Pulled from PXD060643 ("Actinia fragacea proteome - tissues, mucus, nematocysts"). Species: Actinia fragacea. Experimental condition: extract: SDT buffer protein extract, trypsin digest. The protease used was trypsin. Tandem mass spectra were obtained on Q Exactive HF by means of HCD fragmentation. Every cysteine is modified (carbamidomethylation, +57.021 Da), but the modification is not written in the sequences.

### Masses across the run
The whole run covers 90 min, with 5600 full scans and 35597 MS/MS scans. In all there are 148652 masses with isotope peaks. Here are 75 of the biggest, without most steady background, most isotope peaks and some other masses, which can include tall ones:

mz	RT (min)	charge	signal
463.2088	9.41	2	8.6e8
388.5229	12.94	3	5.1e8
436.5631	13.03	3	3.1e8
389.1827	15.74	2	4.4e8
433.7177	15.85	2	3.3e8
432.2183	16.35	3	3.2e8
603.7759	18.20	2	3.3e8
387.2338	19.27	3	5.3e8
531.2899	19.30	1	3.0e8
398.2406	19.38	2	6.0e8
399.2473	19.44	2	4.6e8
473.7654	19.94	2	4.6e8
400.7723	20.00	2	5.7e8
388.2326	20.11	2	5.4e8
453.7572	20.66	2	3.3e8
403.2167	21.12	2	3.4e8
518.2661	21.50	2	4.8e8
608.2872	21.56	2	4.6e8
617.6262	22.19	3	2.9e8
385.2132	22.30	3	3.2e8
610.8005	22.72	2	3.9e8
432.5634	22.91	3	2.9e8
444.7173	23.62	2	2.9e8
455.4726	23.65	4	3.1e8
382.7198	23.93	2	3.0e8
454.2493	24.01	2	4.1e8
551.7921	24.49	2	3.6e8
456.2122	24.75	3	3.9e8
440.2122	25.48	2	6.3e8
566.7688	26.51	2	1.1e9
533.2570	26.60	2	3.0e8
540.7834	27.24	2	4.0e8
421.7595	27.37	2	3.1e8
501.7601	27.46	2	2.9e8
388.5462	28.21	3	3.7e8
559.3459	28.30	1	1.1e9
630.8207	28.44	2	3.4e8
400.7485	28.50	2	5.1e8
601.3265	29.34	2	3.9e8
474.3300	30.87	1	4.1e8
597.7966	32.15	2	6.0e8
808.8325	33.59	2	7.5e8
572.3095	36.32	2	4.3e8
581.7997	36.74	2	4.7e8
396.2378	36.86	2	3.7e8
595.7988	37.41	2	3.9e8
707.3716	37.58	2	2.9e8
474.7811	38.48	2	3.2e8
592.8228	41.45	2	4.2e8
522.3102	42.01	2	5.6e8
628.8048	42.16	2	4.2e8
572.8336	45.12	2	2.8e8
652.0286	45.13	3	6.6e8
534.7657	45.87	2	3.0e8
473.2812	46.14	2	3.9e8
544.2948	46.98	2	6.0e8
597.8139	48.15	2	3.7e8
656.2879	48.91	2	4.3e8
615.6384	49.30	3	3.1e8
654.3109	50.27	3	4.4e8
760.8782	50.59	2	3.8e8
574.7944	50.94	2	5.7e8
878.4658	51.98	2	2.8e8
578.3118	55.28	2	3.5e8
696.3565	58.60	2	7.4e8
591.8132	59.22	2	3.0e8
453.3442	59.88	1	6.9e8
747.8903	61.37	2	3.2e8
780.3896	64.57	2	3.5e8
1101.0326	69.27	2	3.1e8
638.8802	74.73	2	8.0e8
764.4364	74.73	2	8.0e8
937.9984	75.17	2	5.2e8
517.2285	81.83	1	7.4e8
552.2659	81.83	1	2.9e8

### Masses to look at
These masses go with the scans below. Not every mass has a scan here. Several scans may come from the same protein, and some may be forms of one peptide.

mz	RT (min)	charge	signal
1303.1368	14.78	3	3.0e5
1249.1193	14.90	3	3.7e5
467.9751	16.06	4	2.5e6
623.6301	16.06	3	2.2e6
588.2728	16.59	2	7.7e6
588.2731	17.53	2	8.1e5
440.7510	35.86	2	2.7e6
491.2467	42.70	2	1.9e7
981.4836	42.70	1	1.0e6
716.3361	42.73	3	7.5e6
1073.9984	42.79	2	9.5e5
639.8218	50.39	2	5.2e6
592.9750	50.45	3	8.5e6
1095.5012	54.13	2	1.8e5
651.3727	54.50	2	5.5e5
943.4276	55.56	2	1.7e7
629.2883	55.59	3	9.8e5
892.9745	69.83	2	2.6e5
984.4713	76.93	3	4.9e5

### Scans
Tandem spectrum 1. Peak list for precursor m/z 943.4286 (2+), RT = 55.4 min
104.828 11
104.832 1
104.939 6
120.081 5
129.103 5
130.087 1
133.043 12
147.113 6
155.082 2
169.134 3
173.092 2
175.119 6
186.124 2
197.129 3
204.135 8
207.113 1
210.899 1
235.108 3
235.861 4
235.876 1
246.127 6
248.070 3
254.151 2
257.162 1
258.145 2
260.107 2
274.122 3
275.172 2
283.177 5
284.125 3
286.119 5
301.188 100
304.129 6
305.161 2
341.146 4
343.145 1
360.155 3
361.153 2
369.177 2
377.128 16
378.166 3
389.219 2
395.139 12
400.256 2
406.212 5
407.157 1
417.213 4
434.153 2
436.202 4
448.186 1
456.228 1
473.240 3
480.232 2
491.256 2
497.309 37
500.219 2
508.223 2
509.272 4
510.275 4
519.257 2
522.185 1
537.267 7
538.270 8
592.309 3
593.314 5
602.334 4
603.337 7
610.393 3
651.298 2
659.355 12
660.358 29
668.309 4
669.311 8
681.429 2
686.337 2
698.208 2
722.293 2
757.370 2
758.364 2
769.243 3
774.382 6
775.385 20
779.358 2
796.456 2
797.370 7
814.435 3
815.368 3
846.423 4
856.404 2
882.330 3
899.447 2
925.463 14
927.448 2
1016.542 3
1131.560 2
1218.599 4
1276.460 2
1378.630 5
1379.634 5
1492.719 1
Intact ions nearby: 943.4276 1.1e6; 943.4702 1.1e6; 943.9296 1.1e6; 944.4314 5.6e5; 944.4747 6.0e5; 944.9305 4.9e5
Explained peaks:
301.188 → y3
497.309 → y5
377.128 → b3-H2O
133.043 → immonium C(cam)
395.139 → b3
204.135 → y2
147.113 → y1
1379.634 → y13 13C
1378.630 → y13
120.081 → immonium F
283.177 → y3-H2O
129.103 → y1-H2O
1218.599 → y12
1016.542 → y10
610.393 → y6
235.108 → b2
508.223 → b4
400.256 → y4
186.124 → y2-H2O
361.153 → internal SCI
254.151 → internal VPG
681.429 → y7
1131.560 → y11
434.153 → internal CIC
796.456 → y8
1276.460 → b11
207.113 → a2
130.087 → y1-NH3
343.145 → internal SCI-H2O
407.157 → internal GYDA
Candidates: {"FSCICSDGYDAIPVPGK": "99%"}

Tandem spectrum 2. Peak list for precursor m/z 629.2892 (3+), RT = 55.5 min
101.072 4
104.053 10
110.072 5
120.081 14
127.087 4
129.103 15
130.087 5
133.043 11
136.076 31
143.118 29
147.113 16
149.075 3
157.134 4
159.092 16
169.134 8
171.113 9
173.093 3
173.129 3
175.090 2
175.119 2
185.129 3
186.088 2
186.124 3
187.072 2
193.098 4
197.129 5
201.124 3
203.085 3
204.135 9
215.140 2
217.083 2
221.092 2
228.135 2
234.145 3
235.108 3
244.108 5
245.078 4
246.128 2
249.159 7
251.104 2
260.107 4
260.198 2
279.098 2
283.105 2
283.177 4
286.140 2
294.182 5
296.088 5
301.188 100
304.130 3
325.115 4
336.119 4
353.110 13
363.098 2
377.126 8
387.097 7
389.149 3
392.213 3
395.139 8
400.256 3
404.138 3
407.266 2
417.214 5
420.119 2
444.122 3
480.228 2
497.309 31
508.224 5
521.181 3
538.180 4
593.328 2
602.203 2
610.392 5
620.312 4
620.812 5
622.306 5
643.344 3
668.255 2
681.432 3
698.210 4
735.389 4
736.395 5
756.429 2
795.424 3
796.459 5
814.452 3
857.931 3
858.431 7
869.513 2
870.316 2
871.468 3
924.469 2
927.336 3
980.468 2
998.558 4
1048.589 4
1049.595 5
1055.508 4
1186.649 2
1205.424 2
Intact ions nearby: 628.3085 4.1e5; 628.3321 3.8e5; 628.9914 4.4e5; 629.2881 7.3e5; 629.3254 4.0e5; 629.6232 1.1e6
The same neutral mass as scan 1, in a different charge state and at about the same time. Recurring here: that scan's y1, y2, y3, y4, y5, y6, y7 and y8.
Explained peaks:
301.188 → y3
497.309 → y5
136.076 → immonium Y
147.113 → y1
129.103 → y1-H2O
120.081 → immonium F
133.043 → immonium C(cam)
204.135 → y2
169.134 → internal PV-CO
377.126 → b3-H2O
395.139 → b3
249.159 → y5 2+
130.087 → y1-NH3
197.129 → internal PV
294.182 → internal PVP
796.459 → y8
610.392 → y6
508.224 → b4
283.177 → y3-H2O
157.134 → internal AI-CO
193.098 → internal GY-CO
336.119 → internal DGY
681.432 → y7
927.336 → b8
400.256 → y4
186.124 → y2-H2O
185.129 → internal AI
235.108 → b2
480.228 → a4
279.098 → internal YD
221.092 → internal GY
363.098 → internal CSD
668.255 → b5
1205.424 → b10
420.119 → internal CSDG
407.266 → internal IPVP
187.072 → internal DA
251.104 → internal YD-CO
870.316 → b7
Candidates: {"FSCICSDGYDAIPVPGK": "99%"}

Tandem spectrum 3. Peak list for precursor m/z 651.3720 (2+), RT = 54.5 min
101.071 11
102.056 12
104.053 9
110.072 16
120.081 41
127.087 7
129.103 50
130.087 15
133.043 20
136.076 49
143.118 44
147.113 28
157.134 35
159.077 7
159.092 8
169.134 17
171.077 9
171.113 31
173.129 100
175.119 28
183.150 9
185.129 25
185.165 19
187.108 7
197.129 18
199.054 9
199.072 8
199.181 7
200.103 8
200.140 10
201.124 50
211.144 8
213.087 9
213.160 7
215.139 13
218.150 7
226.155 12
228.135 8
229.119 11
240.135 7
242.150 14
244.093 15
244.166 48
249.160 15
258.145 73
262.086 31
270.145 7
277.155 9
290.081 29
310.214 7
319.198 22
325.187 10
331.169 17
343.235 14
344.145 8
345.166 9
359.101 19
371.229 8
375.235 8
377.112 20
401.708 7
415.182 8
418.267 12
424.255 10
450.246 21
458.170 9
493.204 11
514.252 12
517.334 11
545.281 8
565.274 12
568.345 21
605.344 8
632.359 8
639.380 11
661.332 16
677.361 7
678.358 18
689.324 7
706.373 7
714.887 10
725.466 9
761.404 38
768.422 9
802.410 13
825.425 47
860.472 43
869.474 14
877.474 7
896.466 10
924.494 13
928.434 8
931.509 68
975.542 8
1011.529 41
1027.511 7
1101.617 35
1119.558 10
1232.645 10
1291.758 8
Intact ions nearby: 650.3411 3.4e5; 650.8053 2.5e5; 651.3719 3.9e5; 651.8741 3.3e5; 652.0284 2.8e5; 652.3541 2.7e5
Explained peaks:
173.129 → a2
258.145 → b3
931.509 → y9
129.103 → y1-H2O
201.124 → b2
860.472 → y8
761.404 → y7
1101.617 → y11
147.113 → y1
319.198 → y3
130.087 → y1-NH3
242.150 → internal GLA
343.235 → a4
102.056 → immonium E
418.267 → y4
517.334 → y5
200.140 → y2-H2O
424.255 → b5-H2O
371.229 → b4
344.145 → internal VED
632.359 → y6
415.182 → internal AVED
240.135 → b3-H2O
218.150 → y2
Candidates: {"SLGLAVEDVVTAK": "99%"}

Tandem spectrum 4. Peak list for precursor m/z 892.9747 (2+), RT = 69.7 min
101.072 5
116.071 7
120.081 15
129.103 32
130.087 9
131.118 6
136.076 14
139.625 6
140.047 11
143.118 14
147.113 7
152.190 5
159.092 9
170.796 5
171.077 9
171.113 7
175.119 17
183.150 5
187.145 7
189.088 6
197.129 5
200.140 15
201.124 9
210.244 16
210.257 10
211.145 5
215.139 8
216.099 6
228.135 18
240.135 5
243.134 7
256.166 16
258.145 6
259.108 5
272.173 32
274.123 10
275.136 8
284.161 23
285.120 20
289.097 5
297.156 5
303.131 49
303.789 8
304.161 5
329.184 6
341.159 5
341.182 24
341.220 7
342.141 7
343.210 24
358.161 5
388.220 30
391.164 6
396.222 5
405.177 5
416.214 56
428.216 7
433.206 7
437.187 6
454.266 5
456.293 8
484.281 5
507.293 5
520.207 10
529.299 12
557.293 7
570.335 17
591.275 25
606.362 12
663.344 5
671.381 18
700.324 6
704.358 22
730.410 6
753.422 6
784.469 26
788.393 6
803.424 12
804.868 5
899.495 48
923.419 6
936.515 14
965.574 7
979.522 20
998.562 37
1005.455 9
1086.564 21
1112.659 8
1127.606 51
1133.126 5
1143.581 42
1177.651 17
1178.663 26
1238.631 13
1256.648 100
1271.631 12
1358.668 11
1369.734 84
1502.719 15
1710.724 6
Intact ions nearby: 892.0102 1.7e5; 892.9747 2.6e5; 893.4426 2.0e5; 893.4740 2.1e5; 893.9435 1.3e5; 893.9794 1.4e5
Explained peaks:
1256.648 → y11
1369.734 → y12
416.214 → b4
1127.606 → y10
303.131 → b3
899.495 → y8
998.562 → y9
272.173 → y2
388.220 → a4
784.469 → y7
343.210 → y3
285.120 → b3-H2O
671.381 → y6
228.135 → internal NI
570.335 → y5
175.119 → y1
200.140 → internal NI-CO
1238.631 → y11-H2O
529.299 → b5
171.077 → b2-H2O
215.139 → internal LT
275.136 → a3
456.293 → y4
243.134 → internal IE
187.145 → internal LT-CO
341.220 → internal NII
216.099 → internal TN
329.184 → internal TNI
189.088 → b2
197.129 → internal LT-H2O
396.222 → internal NLAP
358.161 → internal EEV
Candidates: {"STNIIEEVDLTNLAPR": "99%"}

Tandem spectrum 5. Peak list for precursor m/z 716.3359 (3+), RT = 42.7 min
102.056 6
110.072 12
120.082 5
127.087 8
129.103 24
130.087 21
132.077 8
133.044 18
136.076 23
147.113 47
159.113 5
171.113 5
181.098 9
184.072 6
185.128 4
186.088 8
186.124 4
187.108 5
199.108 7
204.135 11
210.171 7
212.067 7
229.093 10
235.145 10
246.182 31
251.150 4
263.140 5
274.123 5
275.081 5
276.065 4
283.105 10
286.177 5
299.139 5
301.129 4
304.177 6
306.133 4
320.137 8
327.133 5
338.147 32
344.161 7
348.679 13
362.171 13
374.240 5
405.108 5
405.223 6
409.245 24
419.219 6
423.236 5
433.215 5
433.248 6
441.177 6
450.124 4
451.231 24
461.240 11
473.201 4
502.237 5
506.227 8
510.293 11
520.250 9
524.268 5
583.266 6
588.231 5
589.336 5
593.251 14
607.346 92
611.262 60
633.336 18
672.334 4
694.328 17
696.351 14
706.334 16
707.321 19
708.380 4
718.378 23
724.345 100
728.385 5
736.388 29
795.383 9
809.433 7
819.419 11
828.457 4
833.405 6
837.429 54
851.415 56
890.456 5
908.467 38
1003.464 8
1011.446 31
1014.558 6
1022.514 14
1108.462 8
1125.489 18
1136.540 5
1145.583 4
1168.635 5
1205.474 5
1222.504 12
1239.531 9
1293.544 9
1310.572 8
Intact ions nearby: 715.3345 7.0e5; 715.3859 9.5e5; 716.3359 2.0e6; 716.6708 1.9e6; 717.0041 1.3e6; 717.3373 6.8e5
Explained peaks:
724.345 → b6
607.346 → y5
611.262 → b5
851.415 → y7
837.429 → b7
147.113 → y1
908.467 → b8
338.147 → b3
246.182 → y2
1011.446 → y8
736.388 → y6
129.103 → y1-H2O
409.245 → y3
451.231 → b4
718.378 → y6-H2O
136.076 → immonium Y
130.087 → y1-NH3
133.044 → immonium C(cam)
1125.489 → y9
706.334 → b6-H2O
696.351 → a6
1022.514 → b9
593.251 → b5-H2O
362.171 → internal PTY
110.072 → immonium H
1222.504 → y10-NH3
510.293 → y4
819.419 → b7-H2O
461.240 → internal PTYV
235.145 → internal YV-CO
229.093 → internal NN
1239.531 → y10
1293.544 → y11-NH3
181.098 → internal PT-H2O
186.088 → internal AN
320.137 → b3-H2O
506.227 → y8 2+
1108.462 → y9-NH3
1310.572 → y11
344.161 → internal PTY-H2O
199.108 → internal PT
809.433 → a7
583.266 → a5
833.405 → y7-H2O
304.177 → y5 2+
419.219 → b7 2+
102.056 → a1
263.140 → internal YV
423.236 → a4
405.108 → internal CDE
274.123 → internal LC
890.456 → b8-H2O
275.081 → internal NC
524.268 → internal HLCI
171.113 → internal PT-CO
433.215 → b4-H2O
589.336 → y5-H2O
276.065 → internal CD
251.150 → internal HL
185.128 → internal LA
306.133 → b5 2+
Candidates: {"EAHLCILANNCDEPTYVK": "99%"}

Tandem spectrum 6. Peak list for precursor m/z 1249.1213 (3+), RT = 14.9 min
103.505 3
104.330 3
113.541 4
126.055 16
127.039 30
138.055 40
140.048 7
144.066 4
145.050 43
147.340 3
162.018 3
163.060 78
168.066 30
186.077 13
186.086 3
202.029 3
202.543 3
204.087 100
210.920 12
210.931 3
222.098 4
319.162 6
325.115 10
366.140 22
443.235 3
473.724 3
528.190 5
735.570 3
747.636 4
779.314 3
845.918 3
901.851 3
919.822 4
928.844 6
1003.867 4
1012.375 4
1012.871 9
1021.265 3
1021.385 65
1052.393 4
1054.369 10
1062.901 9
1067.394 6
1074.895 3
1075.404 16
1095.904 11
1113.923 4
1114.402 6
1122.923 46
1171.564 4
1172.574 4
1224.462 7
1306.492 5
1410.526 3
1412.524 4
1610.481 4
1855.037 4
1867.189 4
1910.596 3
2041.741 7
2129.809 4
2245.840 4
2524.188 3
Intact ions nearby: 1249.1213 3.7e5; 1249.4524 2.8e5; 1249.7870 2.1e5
Explained peaks:
204.087 → ox HexNAc
1021.385 → Y0 2+
1122.923 → Y1 2+
138.055 → ox HexNAc fragment
168.066 → ox HexNAc-2H2O
366.140 → ox HexHexNAc
186.077 → ox HexNAc-H2O
1054.369 → y8
2041.741 → Y0
1224.462 → Y2 2+
928.844 → y15 2+
319.162 → y3
528.190 → ox Hex2HexNAc
144.066 → ox HexNAc fragment
919.822 → b15 2+
779.314 → y6
1410.526 → y11
186.086 → b2
Candidates: {"N[+1702.5813]ATGQCCPVCDCYHDGK picked at isotope +1": "90%"}

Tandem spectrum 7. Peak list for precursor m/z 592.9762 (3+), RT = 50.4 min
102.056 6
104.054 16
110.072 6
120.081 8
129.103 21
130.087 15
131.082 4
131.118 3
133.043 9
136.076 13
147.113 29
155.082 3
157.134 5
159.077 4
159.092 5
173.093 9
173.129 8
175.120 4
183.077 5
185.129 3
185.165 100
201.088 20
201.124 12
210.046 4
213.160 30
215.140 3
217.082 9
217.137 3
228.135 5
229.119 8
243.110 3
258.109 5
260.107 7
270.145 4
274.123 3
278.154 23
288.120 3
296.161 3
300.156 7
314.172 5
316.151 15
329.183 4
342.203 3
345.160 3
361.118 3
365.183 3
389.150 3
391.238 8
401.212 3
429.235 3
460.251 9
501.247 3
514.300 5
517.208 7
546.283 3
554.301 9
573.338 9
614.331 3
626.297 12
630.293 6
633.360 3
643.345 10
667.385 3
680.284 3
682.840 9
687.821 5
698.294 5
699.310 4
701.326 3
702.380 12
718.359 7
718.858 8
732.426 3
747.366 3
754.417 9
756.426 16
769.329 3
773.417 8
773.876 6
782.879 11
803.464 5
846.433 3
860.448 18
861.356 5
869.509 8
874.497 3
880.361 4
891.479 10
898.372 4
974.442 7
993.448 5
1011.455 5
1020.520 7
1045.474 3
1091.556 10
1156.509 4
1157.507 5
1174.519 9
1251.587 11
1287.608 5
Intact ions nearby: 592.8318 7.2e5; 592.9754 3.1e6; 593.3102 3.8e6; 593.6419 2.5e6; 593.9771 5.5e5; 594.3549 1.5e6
Explained peaks: none made
Candidates: no reliable match

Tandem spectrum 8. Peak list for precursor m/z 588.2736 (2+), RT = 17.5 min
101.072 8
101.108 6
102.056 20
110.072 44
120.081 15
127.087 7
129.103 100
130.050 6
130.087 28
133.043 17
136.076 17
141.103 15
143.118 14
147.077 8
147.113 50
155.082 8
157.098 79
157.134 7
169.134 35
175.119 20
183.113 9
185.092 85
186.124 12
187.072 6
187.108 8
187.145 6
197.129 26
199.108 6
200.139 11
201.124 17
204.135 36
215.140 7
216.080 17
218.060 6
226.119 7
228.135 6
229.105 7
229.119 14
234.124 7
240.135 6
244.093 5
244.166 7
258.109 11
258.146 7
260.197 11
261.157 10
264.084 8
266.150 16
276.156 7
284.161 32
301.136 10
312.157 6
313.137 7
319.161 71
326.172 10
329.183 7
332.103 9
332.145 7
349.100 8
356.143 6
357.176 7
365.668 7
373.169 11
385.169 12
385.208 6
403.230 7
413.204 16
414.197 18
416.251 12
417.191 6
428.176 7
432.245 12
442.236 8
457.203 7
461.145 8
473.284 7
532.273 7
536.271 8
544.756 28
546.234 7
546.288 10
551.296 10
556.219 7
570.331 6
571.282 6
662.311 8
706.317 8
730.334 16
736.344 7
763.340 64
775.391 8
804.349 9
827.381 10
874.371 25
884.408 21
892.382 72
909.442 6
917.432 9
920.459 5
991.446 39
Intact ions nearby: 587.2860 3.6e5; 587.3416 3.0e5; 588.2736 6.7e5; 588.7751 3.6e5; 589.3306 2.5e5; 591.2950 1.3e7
Explained peaks:
129.103 → y1-H2O
185.092 → b2
157.098 → a2
892.382 → y8
319.161 → y3
763.340 → y7
147.113 → y1
991.446 → y9
204.135 → y2
169.134 → internal PV-CO
284.161 → b3
544.756 → y10 2+
130.087 → y1-NH3
197.129 → internal PV
874.371 → y8-H2O
102.056 → immonium E
201.124 → internal VE-CO
133.043 → immonium C(cam)
413.204 → b4
266.150 → b3-H2O
229.119 → internal VE
432.245 → y4
186.124 → y2-H2O
200.139 → internal NI-CO
326.172 → internal PVE
546.288 → y5
332.103 → internal GCN
706.317 → y6
461.145 → internal EGCN
187.108 → y2-NH3
218.060 → internal GC
187.072 → internal EG
228.135 → internal NI
385.208 → a4
101.108 → immonium K
Candidates: {"SPVEGCNIN[+0.9840]GK": "99%"}

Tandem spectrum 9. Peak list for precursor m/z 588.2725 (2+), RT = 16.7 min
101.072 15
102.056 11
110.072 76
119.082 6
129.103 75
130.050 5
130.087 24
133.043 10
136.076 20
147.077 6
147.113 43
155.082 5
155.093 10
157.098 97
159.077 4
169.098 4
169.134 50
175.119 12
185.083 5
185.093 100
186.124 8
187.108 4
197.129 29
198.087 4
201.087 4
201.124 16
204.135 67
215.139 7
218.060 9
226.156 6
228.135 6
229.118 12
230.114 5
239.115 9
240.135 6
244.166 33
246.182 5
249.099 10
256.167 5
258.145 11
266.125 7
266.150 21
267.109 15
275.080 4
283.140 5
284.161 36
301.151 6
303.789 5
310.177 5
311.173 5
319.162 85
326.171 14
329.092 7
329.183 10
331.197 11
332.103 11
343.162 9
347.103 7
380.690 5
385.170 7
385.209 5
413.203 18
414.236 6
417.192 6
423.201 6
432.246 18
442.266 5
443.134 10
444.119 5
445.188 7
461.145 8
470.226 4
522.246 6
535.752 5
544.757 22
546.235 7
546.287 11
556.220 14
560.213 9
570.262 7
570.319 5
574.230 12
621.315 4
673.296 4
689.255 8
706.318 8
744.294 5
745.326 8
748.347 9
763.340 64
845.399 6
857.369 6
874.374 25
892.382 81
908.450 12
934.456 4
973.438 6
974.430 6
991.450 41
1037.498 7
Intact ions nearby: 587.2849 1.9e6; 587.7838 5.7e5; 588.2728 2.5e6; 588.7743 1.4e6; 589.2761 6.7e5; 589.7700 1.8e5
The same precursor as scan 8. The peaks in common include scan 8's y3, y4, y5, y6, y7, y8, y9 and y10 2+.
Explained peaks:
185.093 → b2
157.098 → a2
319.162 → y3
892.382 → y8
129.103 → y1-H2O
204.135 → y2
763.340 → y7
169.134 → internal PV-CO
147.113 → y1
991.450 → y9
284.161 → b3
197.129 → internal PV
874.374 → y8-H2O
130.087 → y1-NH3
544.757 → y10 2+
266.150 → b3-H2O
432.246 → y4
413.203 → b4
201.124 → internal VE-CO
326.171 → internal PVE
229.118 → internal VE
332.103 → internal GCN
102.056 → immonium E
546.287 → y5
133.043 → immonium C(cam)
343.162 → internal NIN[+0.9840]
218.060 → internal GC
461.145 → internal EGCN
186.124 → y2-H2O
706.318 → y6
445.188 → internal GCNI
329.092 → internal EGC-H2O
347.103 → internal EGC
301.151 → y3-H2O
414.236 → y4-H2O
974.430 → y9-NH3
973.438 → y9-H2O
228.135 → internal NI
535.752 → y10-H2O 2+
744.294 → b7
385.209 → a4
256.167 → a3
275.080 → internal CN
470.226 → b5
187.108 → y2-NH3
Candidates: {"SPVEGCNIN[+0.9840]GK": "99%"}

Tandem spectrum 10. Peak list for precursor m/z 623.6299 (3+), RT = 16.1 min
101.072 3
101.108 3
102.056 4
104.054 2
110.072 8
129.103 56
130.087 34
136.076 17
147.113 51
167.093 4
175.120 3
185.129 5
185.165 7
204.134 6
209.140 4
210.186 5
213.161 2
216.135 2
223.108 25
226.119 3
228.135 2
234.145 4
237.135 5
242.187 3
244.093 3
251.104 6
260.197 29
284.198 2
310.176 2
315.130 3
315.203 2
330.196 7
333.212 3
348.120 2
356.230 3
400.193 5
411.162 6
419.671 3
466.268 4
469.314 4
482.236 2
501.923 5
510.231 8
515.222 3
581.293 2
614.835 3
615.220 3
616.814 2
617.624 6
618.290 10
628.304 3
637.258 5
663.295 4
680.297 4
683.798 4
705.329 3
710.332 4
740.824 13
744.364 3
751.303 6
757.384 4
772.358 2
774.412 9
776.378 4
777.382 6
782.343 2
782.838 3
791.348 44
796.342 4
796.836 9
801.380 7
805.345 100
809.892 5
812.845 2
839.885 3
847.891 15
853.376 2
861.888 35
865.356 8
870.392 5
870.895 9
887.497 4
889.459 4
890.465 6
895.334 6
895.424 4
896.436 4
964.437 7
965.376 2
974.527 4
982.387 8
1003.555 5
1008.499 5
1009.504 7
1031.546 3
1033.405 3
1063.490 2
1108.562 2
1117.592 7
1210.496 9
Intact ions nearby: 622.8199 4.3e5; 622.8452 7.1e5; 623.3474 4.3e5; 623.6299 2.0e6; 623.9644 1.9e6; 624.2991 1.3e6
Explained peaks:
805.345 → b14 2+
129.103 → y1-H2O
147.113 → y1
861.888 → b15 2+
130.087 → y1-NH3
260.197 → y2
223.108 → a2
136.076 → immonium Y
740.824 → b13 2+
1210.496 → b11
774.412 → y6
796.836 → b14-NH3 2+
982.387 → b9
330.196 → y5 2+
801.380 → y14-NH3 2+
251.104 → b2
617.624 → precursor-H2O 3+
751.303 → b6
637.258 → b5
809.892 → y14 2+
501.923 → y13 3+
400.193 → internal RNE
796.342 → b14-H2O 2+
887.497 → y7
102.056 → immonium E
974.527 → y8
683.798 → b12 2+
757.384 → y6-NH3
515.222 → internal DRNE
242.187 → y2-H2O
101.108 → immonium K
1031.546 → y9
419.671 → b7 2+
244.093 → internal NE
853.376 → b15-NH3 2+
616.814 → y11 2+
348.120 → b3-H2O
Candidates: {"SYDRDNSGSIDRNELK": "99%"}

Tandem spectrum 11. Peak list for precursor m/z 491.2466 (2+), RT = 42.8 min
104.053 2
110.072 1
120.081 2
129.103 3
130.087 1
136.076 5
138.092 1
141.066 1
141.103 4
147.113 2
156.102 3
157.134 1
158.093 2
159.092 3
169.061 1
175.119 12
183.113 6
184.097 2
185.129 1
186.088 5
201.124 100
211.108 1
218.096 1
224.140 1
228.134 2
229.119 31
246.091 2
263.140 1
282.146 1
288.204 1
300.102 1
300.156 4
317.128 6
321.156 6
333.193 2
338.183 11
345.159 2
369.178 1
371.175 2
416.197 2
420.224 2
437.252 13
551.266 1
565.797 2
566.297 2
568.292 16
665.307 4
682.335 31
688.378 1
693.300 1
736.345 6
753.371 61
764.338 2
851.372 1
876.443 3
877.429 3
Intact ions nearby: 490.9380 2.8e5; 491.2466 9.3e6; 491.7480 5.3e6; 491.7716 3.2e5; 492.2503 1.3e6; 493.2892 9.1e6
Explained peaks:
201.124 → a2
753.371 → y6
682.335 → y5
229.119 → b2
568.292 → y4
437.252 → y3
175.119 → y1
338.183 → y2
317.128 → internal ANM
736.345 → y6-NH3
321.156 → y2-NH3
186.088 → internal AN
136.076 → immonium Y
300.156 → b3
665.307 → y5-NH3
246.091 → internal NM
158.093 → y1-NH3
416.197 → internal ANMV
345.159 → internal NMV
420.224 → y3-NH3
104.053 → immonium M
211.108 → b2-H2O
157.134 → internal LA-CO
185.129 → internal LA
218.096 → internal NM-CO
263.140 → internal VY
551.266 → y4-NH3
282.146 → b3-H2O
Candidates: {"DLANMVYR": "99%"}

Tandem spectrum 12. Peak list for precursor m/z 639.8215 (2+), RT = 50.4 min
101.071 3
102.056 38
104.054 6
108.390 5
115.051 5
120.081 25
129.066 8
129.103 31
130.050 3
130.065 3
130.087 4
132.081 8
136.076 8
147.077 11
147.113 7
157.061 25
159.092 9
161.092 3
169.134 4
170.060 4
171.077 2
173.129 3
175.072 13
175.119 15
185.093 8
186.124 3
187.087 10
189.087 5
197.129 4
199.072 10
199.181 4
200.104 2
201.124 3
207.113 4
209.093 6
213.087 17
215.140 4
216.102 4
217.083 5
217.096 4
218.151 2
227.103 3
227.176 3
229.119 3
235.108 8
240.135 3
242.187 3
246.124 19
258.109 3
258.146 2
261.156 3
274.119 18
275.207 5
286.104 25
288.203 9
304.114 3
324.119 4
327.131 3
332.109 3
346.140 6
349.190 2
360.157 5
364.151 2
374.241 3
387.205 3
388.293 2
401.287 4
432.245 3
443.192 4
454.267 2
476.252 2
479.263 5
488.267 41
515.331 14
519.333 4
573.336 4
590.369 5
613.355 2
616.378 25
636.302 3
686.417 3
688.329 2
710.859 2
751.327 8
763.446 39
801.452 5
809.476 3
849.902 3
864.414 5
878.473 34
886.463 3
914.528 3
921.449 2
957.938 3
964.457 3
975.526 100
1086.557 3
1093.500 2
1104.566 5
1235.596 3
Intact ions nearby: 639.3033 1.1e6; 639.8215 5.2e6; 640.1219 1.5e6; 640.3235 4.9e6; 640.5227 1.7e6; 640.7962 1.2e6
Explained peaks:
975.526 → y8
488.267 → y8 2+
763.446 → y6
102.056 → immonium E
878.473 → y7
120.081 → immonium F
157.061 → b2-H2O
616.378 → y5
286.104 → b3-H2O
213.087 → internal PD
175.119 → y1
515.331 → y4
175.072 → b2
147.077 → a2
199.072 → internal SE-H2O
288.203 → y2
185.093 → internal PD-CO
346.140 → internal DFT-H2O
209.093 → internal EP-H2O
1104.566 → y9
479.263 → y8-H2O 2+
189.087 → internal SE-CO
360.157 → internal PDF
217.083 → internal SE
199.181 → internal II-CO
401.287 → y3
304.114 → b3
227.176 → internal II
227.103 → internal EP
1086.557 → y9-H2O
688.329 → internal PDFTNI
364.151 → internal DFT
476.252 → internal FTNI
Candidates: {"SSEPDFTNIIR": "99%"}

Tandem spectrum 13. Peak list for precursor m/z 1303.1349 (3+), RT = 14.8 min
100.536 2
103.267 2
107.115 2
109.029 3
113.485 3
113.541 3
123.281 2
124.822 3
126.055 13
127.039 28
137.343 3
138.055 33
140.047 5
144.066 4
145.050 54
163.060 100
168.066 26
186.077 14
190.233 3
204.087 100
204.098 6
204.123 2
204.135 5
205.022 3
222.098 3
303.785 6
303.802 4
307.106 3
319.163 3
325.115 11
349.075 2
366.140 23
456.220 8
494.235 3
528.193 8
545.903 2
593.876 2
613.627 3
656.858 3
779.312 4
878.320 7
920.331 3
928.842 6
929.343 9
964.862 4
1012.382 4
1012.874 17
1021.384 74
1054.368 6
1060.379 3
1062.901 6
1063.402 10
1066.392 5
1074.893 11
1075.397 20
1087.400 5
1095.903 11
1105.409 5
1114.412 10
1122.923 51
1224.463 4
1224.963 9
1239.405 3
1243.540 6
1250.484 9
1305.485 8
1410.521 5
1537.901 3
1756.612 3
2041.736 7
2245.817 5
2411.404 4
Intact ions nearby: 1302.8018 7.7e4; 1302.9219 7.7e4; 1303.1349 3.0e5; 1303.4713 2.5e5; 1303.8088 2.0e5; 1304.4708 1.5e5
Explained peaks:
204.087 → ox HexNAc
1021.384 → Y0 2+
1122.923 → Y1 2+
138.055 → ox HexNAc fragment
168.066 → ox HexNAc-2H2O
366.140 → ox HexHexNAc
186.077 → ox HexNAc-H2O
1250.484 → y10
929.343 → y15 2+ 13C
1224.963 → Y2 2+ 13C
528.193 → ox Hex2HexNAc
1305.485 → Y3 2+
456.220 → y4
878.320 → y14 2+
928.842 → y15 2+
1054.368 → y8
1410.521 → y11
204.135 → y2
779.312 → y6
144.066 → ox HexNAc fragment
1224.463 → Y2 2+
319.163 → y3
920.331 → y15-NH3 2+
Candidates: {"N[+1864.6342]ATGQCCPVCDCYHDGK picked at isotope +1": "90%"}

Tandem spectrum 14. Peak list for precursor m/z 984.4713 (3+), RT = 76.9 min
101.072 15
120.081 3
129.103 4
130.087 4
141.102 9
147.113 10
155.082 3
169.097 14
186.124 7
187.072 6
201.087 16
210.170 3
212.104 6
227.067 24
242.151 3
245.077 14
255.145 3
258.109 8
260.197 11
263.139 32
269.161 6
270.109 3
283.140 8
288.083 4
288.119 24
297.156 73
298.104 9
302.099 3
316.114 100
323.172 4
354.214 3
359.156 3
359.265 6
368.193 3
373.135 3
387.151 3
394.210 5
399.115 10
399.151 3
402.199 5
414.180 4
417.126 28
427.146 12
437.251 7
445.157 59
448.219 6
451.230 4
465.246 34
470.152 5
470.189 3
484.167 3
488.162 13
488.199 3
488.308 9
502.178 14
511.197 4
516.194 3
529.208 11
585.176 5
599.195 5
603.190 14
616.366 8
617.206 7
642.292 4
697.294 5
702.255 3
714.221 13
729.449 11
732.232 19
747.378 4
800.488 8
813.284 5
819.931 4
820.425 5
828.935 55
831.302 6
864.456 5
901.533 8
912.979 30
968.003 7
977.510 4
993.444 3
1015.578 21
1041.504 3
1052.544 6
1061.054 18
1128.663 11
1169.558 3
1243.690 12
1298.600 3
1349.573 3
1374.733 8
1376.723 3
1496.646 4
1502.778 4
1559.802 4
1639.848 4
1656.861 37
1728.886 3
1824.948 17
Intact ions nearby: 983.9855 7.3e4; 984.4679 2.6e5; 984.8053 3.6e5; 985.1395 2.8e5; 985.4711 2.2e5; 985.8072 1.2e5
Explained peaks:
316.114 → b3
297.156 → internal PAQ
445.157 → b4
828.935 → y16 2+
1656.861 → y16
465.246 → internal PAQPA
912.979 → y18 2+
417.126 → internal EGDD
288.119 → a3
227.067 → b2-H2O
1015.578 → y9
732.232 → b7
1061.054 → y21 2+
1824.948 → y18
201.087 → internal AE
101.072 → immonium Q
169.097 → internal PA
502.178 → b5
245.077 → b2
714.221 → b7-H2O
1243.690 → y11
427.146 → b4-H2O
1128.663 → y10
529.208 → internal PGGAMD
729.449 → y6
260.197 → y2
147.113 → y1
141.102 → internal PA-CO
488.308 → y4
298.104 → b3-H2O
616.366 → y5
800.488 → y7
258.109 → internal QE
283.140 → internal APGG
1374.733 → y12
901.533 → y8
617.206 → b6
968.003 → y19-H2O 2+
187.072 → internal DA
1052.544 → y21-NH3 2+
831.302 → b8
212.104 → internal PGG
359.265 → y3
813.284 → b8-H2O
394.210 → internal PAQP
599.195 → b6-H2O
864.456 → y17 2+
820.425 → y16-NH3 2+
414.180 → internal PGGAM
288.083 → internal GDD
129.103 → y1-H2O
451.230 → internal PAPGGA
819.931 → y16-H2O 2+
1559.802 → y15
1639.848 → y16-NH3
323.172 → internal PAPG
130.087 → y1-NH3
1502.778 → y14
302.099 → internal EGD
373.135 → internal DAEG
484.167 → b5-H2O
368.193 → internal AQPA
242.151 → internal LQ
155.082 → internal PG
387.151 → internal GDDV
Candidates: {"[+42.0106]-SDAEGDDVPAQPAPGGAMDINTALQEVLK": "99%"}

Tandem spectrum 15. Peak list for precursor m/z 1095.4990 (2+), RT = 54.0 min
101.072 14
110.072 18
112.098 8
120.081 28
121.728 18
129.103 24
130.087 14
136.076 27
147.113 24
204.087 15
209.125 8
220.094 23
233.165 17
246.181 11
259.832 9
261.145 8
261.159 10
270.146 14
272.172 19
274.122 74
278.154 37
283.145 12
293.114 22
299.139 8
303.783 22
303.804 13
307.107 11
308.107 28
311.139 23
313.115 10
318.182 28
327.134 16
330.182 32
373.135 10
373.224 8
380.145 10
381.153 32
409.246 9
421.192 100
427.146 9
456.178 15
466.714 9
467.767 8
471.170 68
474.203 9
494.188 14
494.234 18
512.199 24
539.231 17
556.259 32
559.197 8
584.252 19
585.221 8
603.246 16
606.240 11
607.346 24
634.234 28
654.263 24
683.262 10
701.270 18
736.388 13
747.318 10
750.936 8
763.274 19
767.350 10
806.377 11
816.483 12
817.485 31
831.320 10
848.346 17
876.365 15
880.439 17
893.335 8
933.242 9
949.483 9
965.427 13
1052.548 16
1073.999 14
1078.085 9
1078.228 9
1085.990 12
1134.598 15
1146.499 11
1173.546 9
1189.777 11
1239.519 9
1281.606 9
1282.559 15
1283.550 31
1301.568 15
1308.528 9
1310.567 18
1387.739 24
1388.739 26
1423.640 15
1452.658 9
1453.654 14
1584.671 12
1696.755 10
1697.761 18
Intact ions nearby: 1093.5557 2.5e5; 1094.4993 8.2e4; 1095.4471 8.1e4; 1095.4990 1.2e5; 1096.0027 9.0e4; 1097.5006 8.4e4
Compared with scan 5, the neutral mass is about 43.00 Da heavier. The peaks in common include scan 5's y1, y2, y3, y5, y6, y10 and y11. Shifted by that mass: that scan's b3 to 381.153, b4 to 494.234, b5 to 654.263, b6 to 767.350, b7 to 880.439.
Explained peaks:
381.153 → b3
136.076 → immonium Y
147.113 → y1
129.103 → y1-H2O
654.263 → b5
607.346 → y5
110.072 → immonium H
494.234 → b4
1697.761 → y14 13C
1310.567 → y11
880.439 → b7
1423.640 → y12
130.087 → y1-NH3
965.427 → y16-NH3 2+
736.388 → y6
246.181 → y2
1696.755 → y14
767.350 → b6
1239.519 → y10
409.246 → y3
Candidates: {"[+43.0058]-EAHLCILANNCDEPTYVK": "85%", "other": "15%"}

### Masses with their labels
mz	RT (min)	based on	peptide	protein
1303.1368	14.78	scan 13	N[+1864.6342]ATGQCCPVCDCYHDGK picked at isotope +1	Uncharacterized protein LOC116287167 (A0A6P8GZS5)
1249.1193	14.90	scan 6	N[+1702.5813]ATGQCCPVCDCYHDGK picked at isotope +1	Uncharacterized protein LOC116287167 (A0A6P8GZS5)
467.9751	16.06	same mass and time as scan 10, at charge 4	SYDRDNSGSIDRNELK	Programmed cell death protein 6 (A0A6P8HWF5)
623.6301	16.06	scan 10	SYDRDNSGSIDRNELK	Programmed cell death protein 6 (A0A6P8HWF5)
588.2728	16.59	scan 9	SPVEGCNIN[+0.9840]GK	Uncharacterized protein LOC116287167 (A0A6P8GZS5)
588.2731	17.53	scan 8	SPVEGCNIN[+0.9840]GK	Uncharacterized protein LOC116287167 (A0A6P8GZS5)
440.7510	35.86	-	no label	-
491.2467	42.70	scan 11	DLANMVYR	Uncharacterized protein LOC116287167 (A0A6P8GZS5)
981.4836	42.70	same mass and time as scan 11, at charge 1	DLANMVYR	Uncharacterized protein LOC116287167 (A0A6P8GZS5)
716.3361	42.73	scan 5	EAHLCILANNCDEPTYVK	40S ribosomal protein S12 (A0A6P8HWH4)
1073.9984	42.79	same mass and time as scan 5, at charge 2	EAHLCILANNCDEPTYVK	40S ribosomal protein S12 (A0A6P8HWH4)
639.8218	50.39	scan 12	SSEPDFTNIIR	Uncharacterized protein LOC116287167 (A0A6P8GZS5)
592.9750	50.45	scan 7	no label	-
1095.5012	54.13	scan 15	[+43.0058]-EAHLCILANNCDEPTYVK	40S ribosomal protein S12 (A0A6P8HWH4)
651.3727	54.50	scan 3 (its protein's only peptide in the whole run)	SLGLAVEDVVTAK	Ketimine reductase mu-crystallin (A0A6P8HEL7) (rests on one peptide)
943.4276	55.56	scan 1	FSCICSDGYDAIPVPGK	Uncharacterized protein LOC116287167 (A0A6P8GZS5)
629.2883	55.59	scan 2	FSCICSDGYDAIPVPGK	Uncharacterized protein LOC116287167 (A0A6P8GZS5)
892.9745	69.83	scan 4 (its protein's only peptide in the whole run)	STNIIEEVDLTNLAPR	Coiled-coil domain-containing protein 12-like (A0A6P8INB1) (rests on one peptide)
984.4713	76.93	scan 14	[+42.0106]-SDAEGDDVPAQPAPGGAMDINTALQEVLK	40S ribosomal protein S12 (A0A6P8HWH4)

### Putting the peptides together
- Scans 1, 2, 6, 8, 9, 11, 12 and 13: 5 peptides of Uncharacterized protein LOC116287167 (LOC116287167, A0A6P8GZS5, Actinia tenebrosa). These scans cover residues 74-84, 133-140, 147-157, 212-228 and 261-277 of its 316 residues.
- Scans 5, 14 and 15: 2 peptides of 40S ribosomal protein S12 (LOC116295914, A0A6P8HWH4, Actinia tenebrosa). These scans cover residues 2-30 and 53-70 of its 141 residues.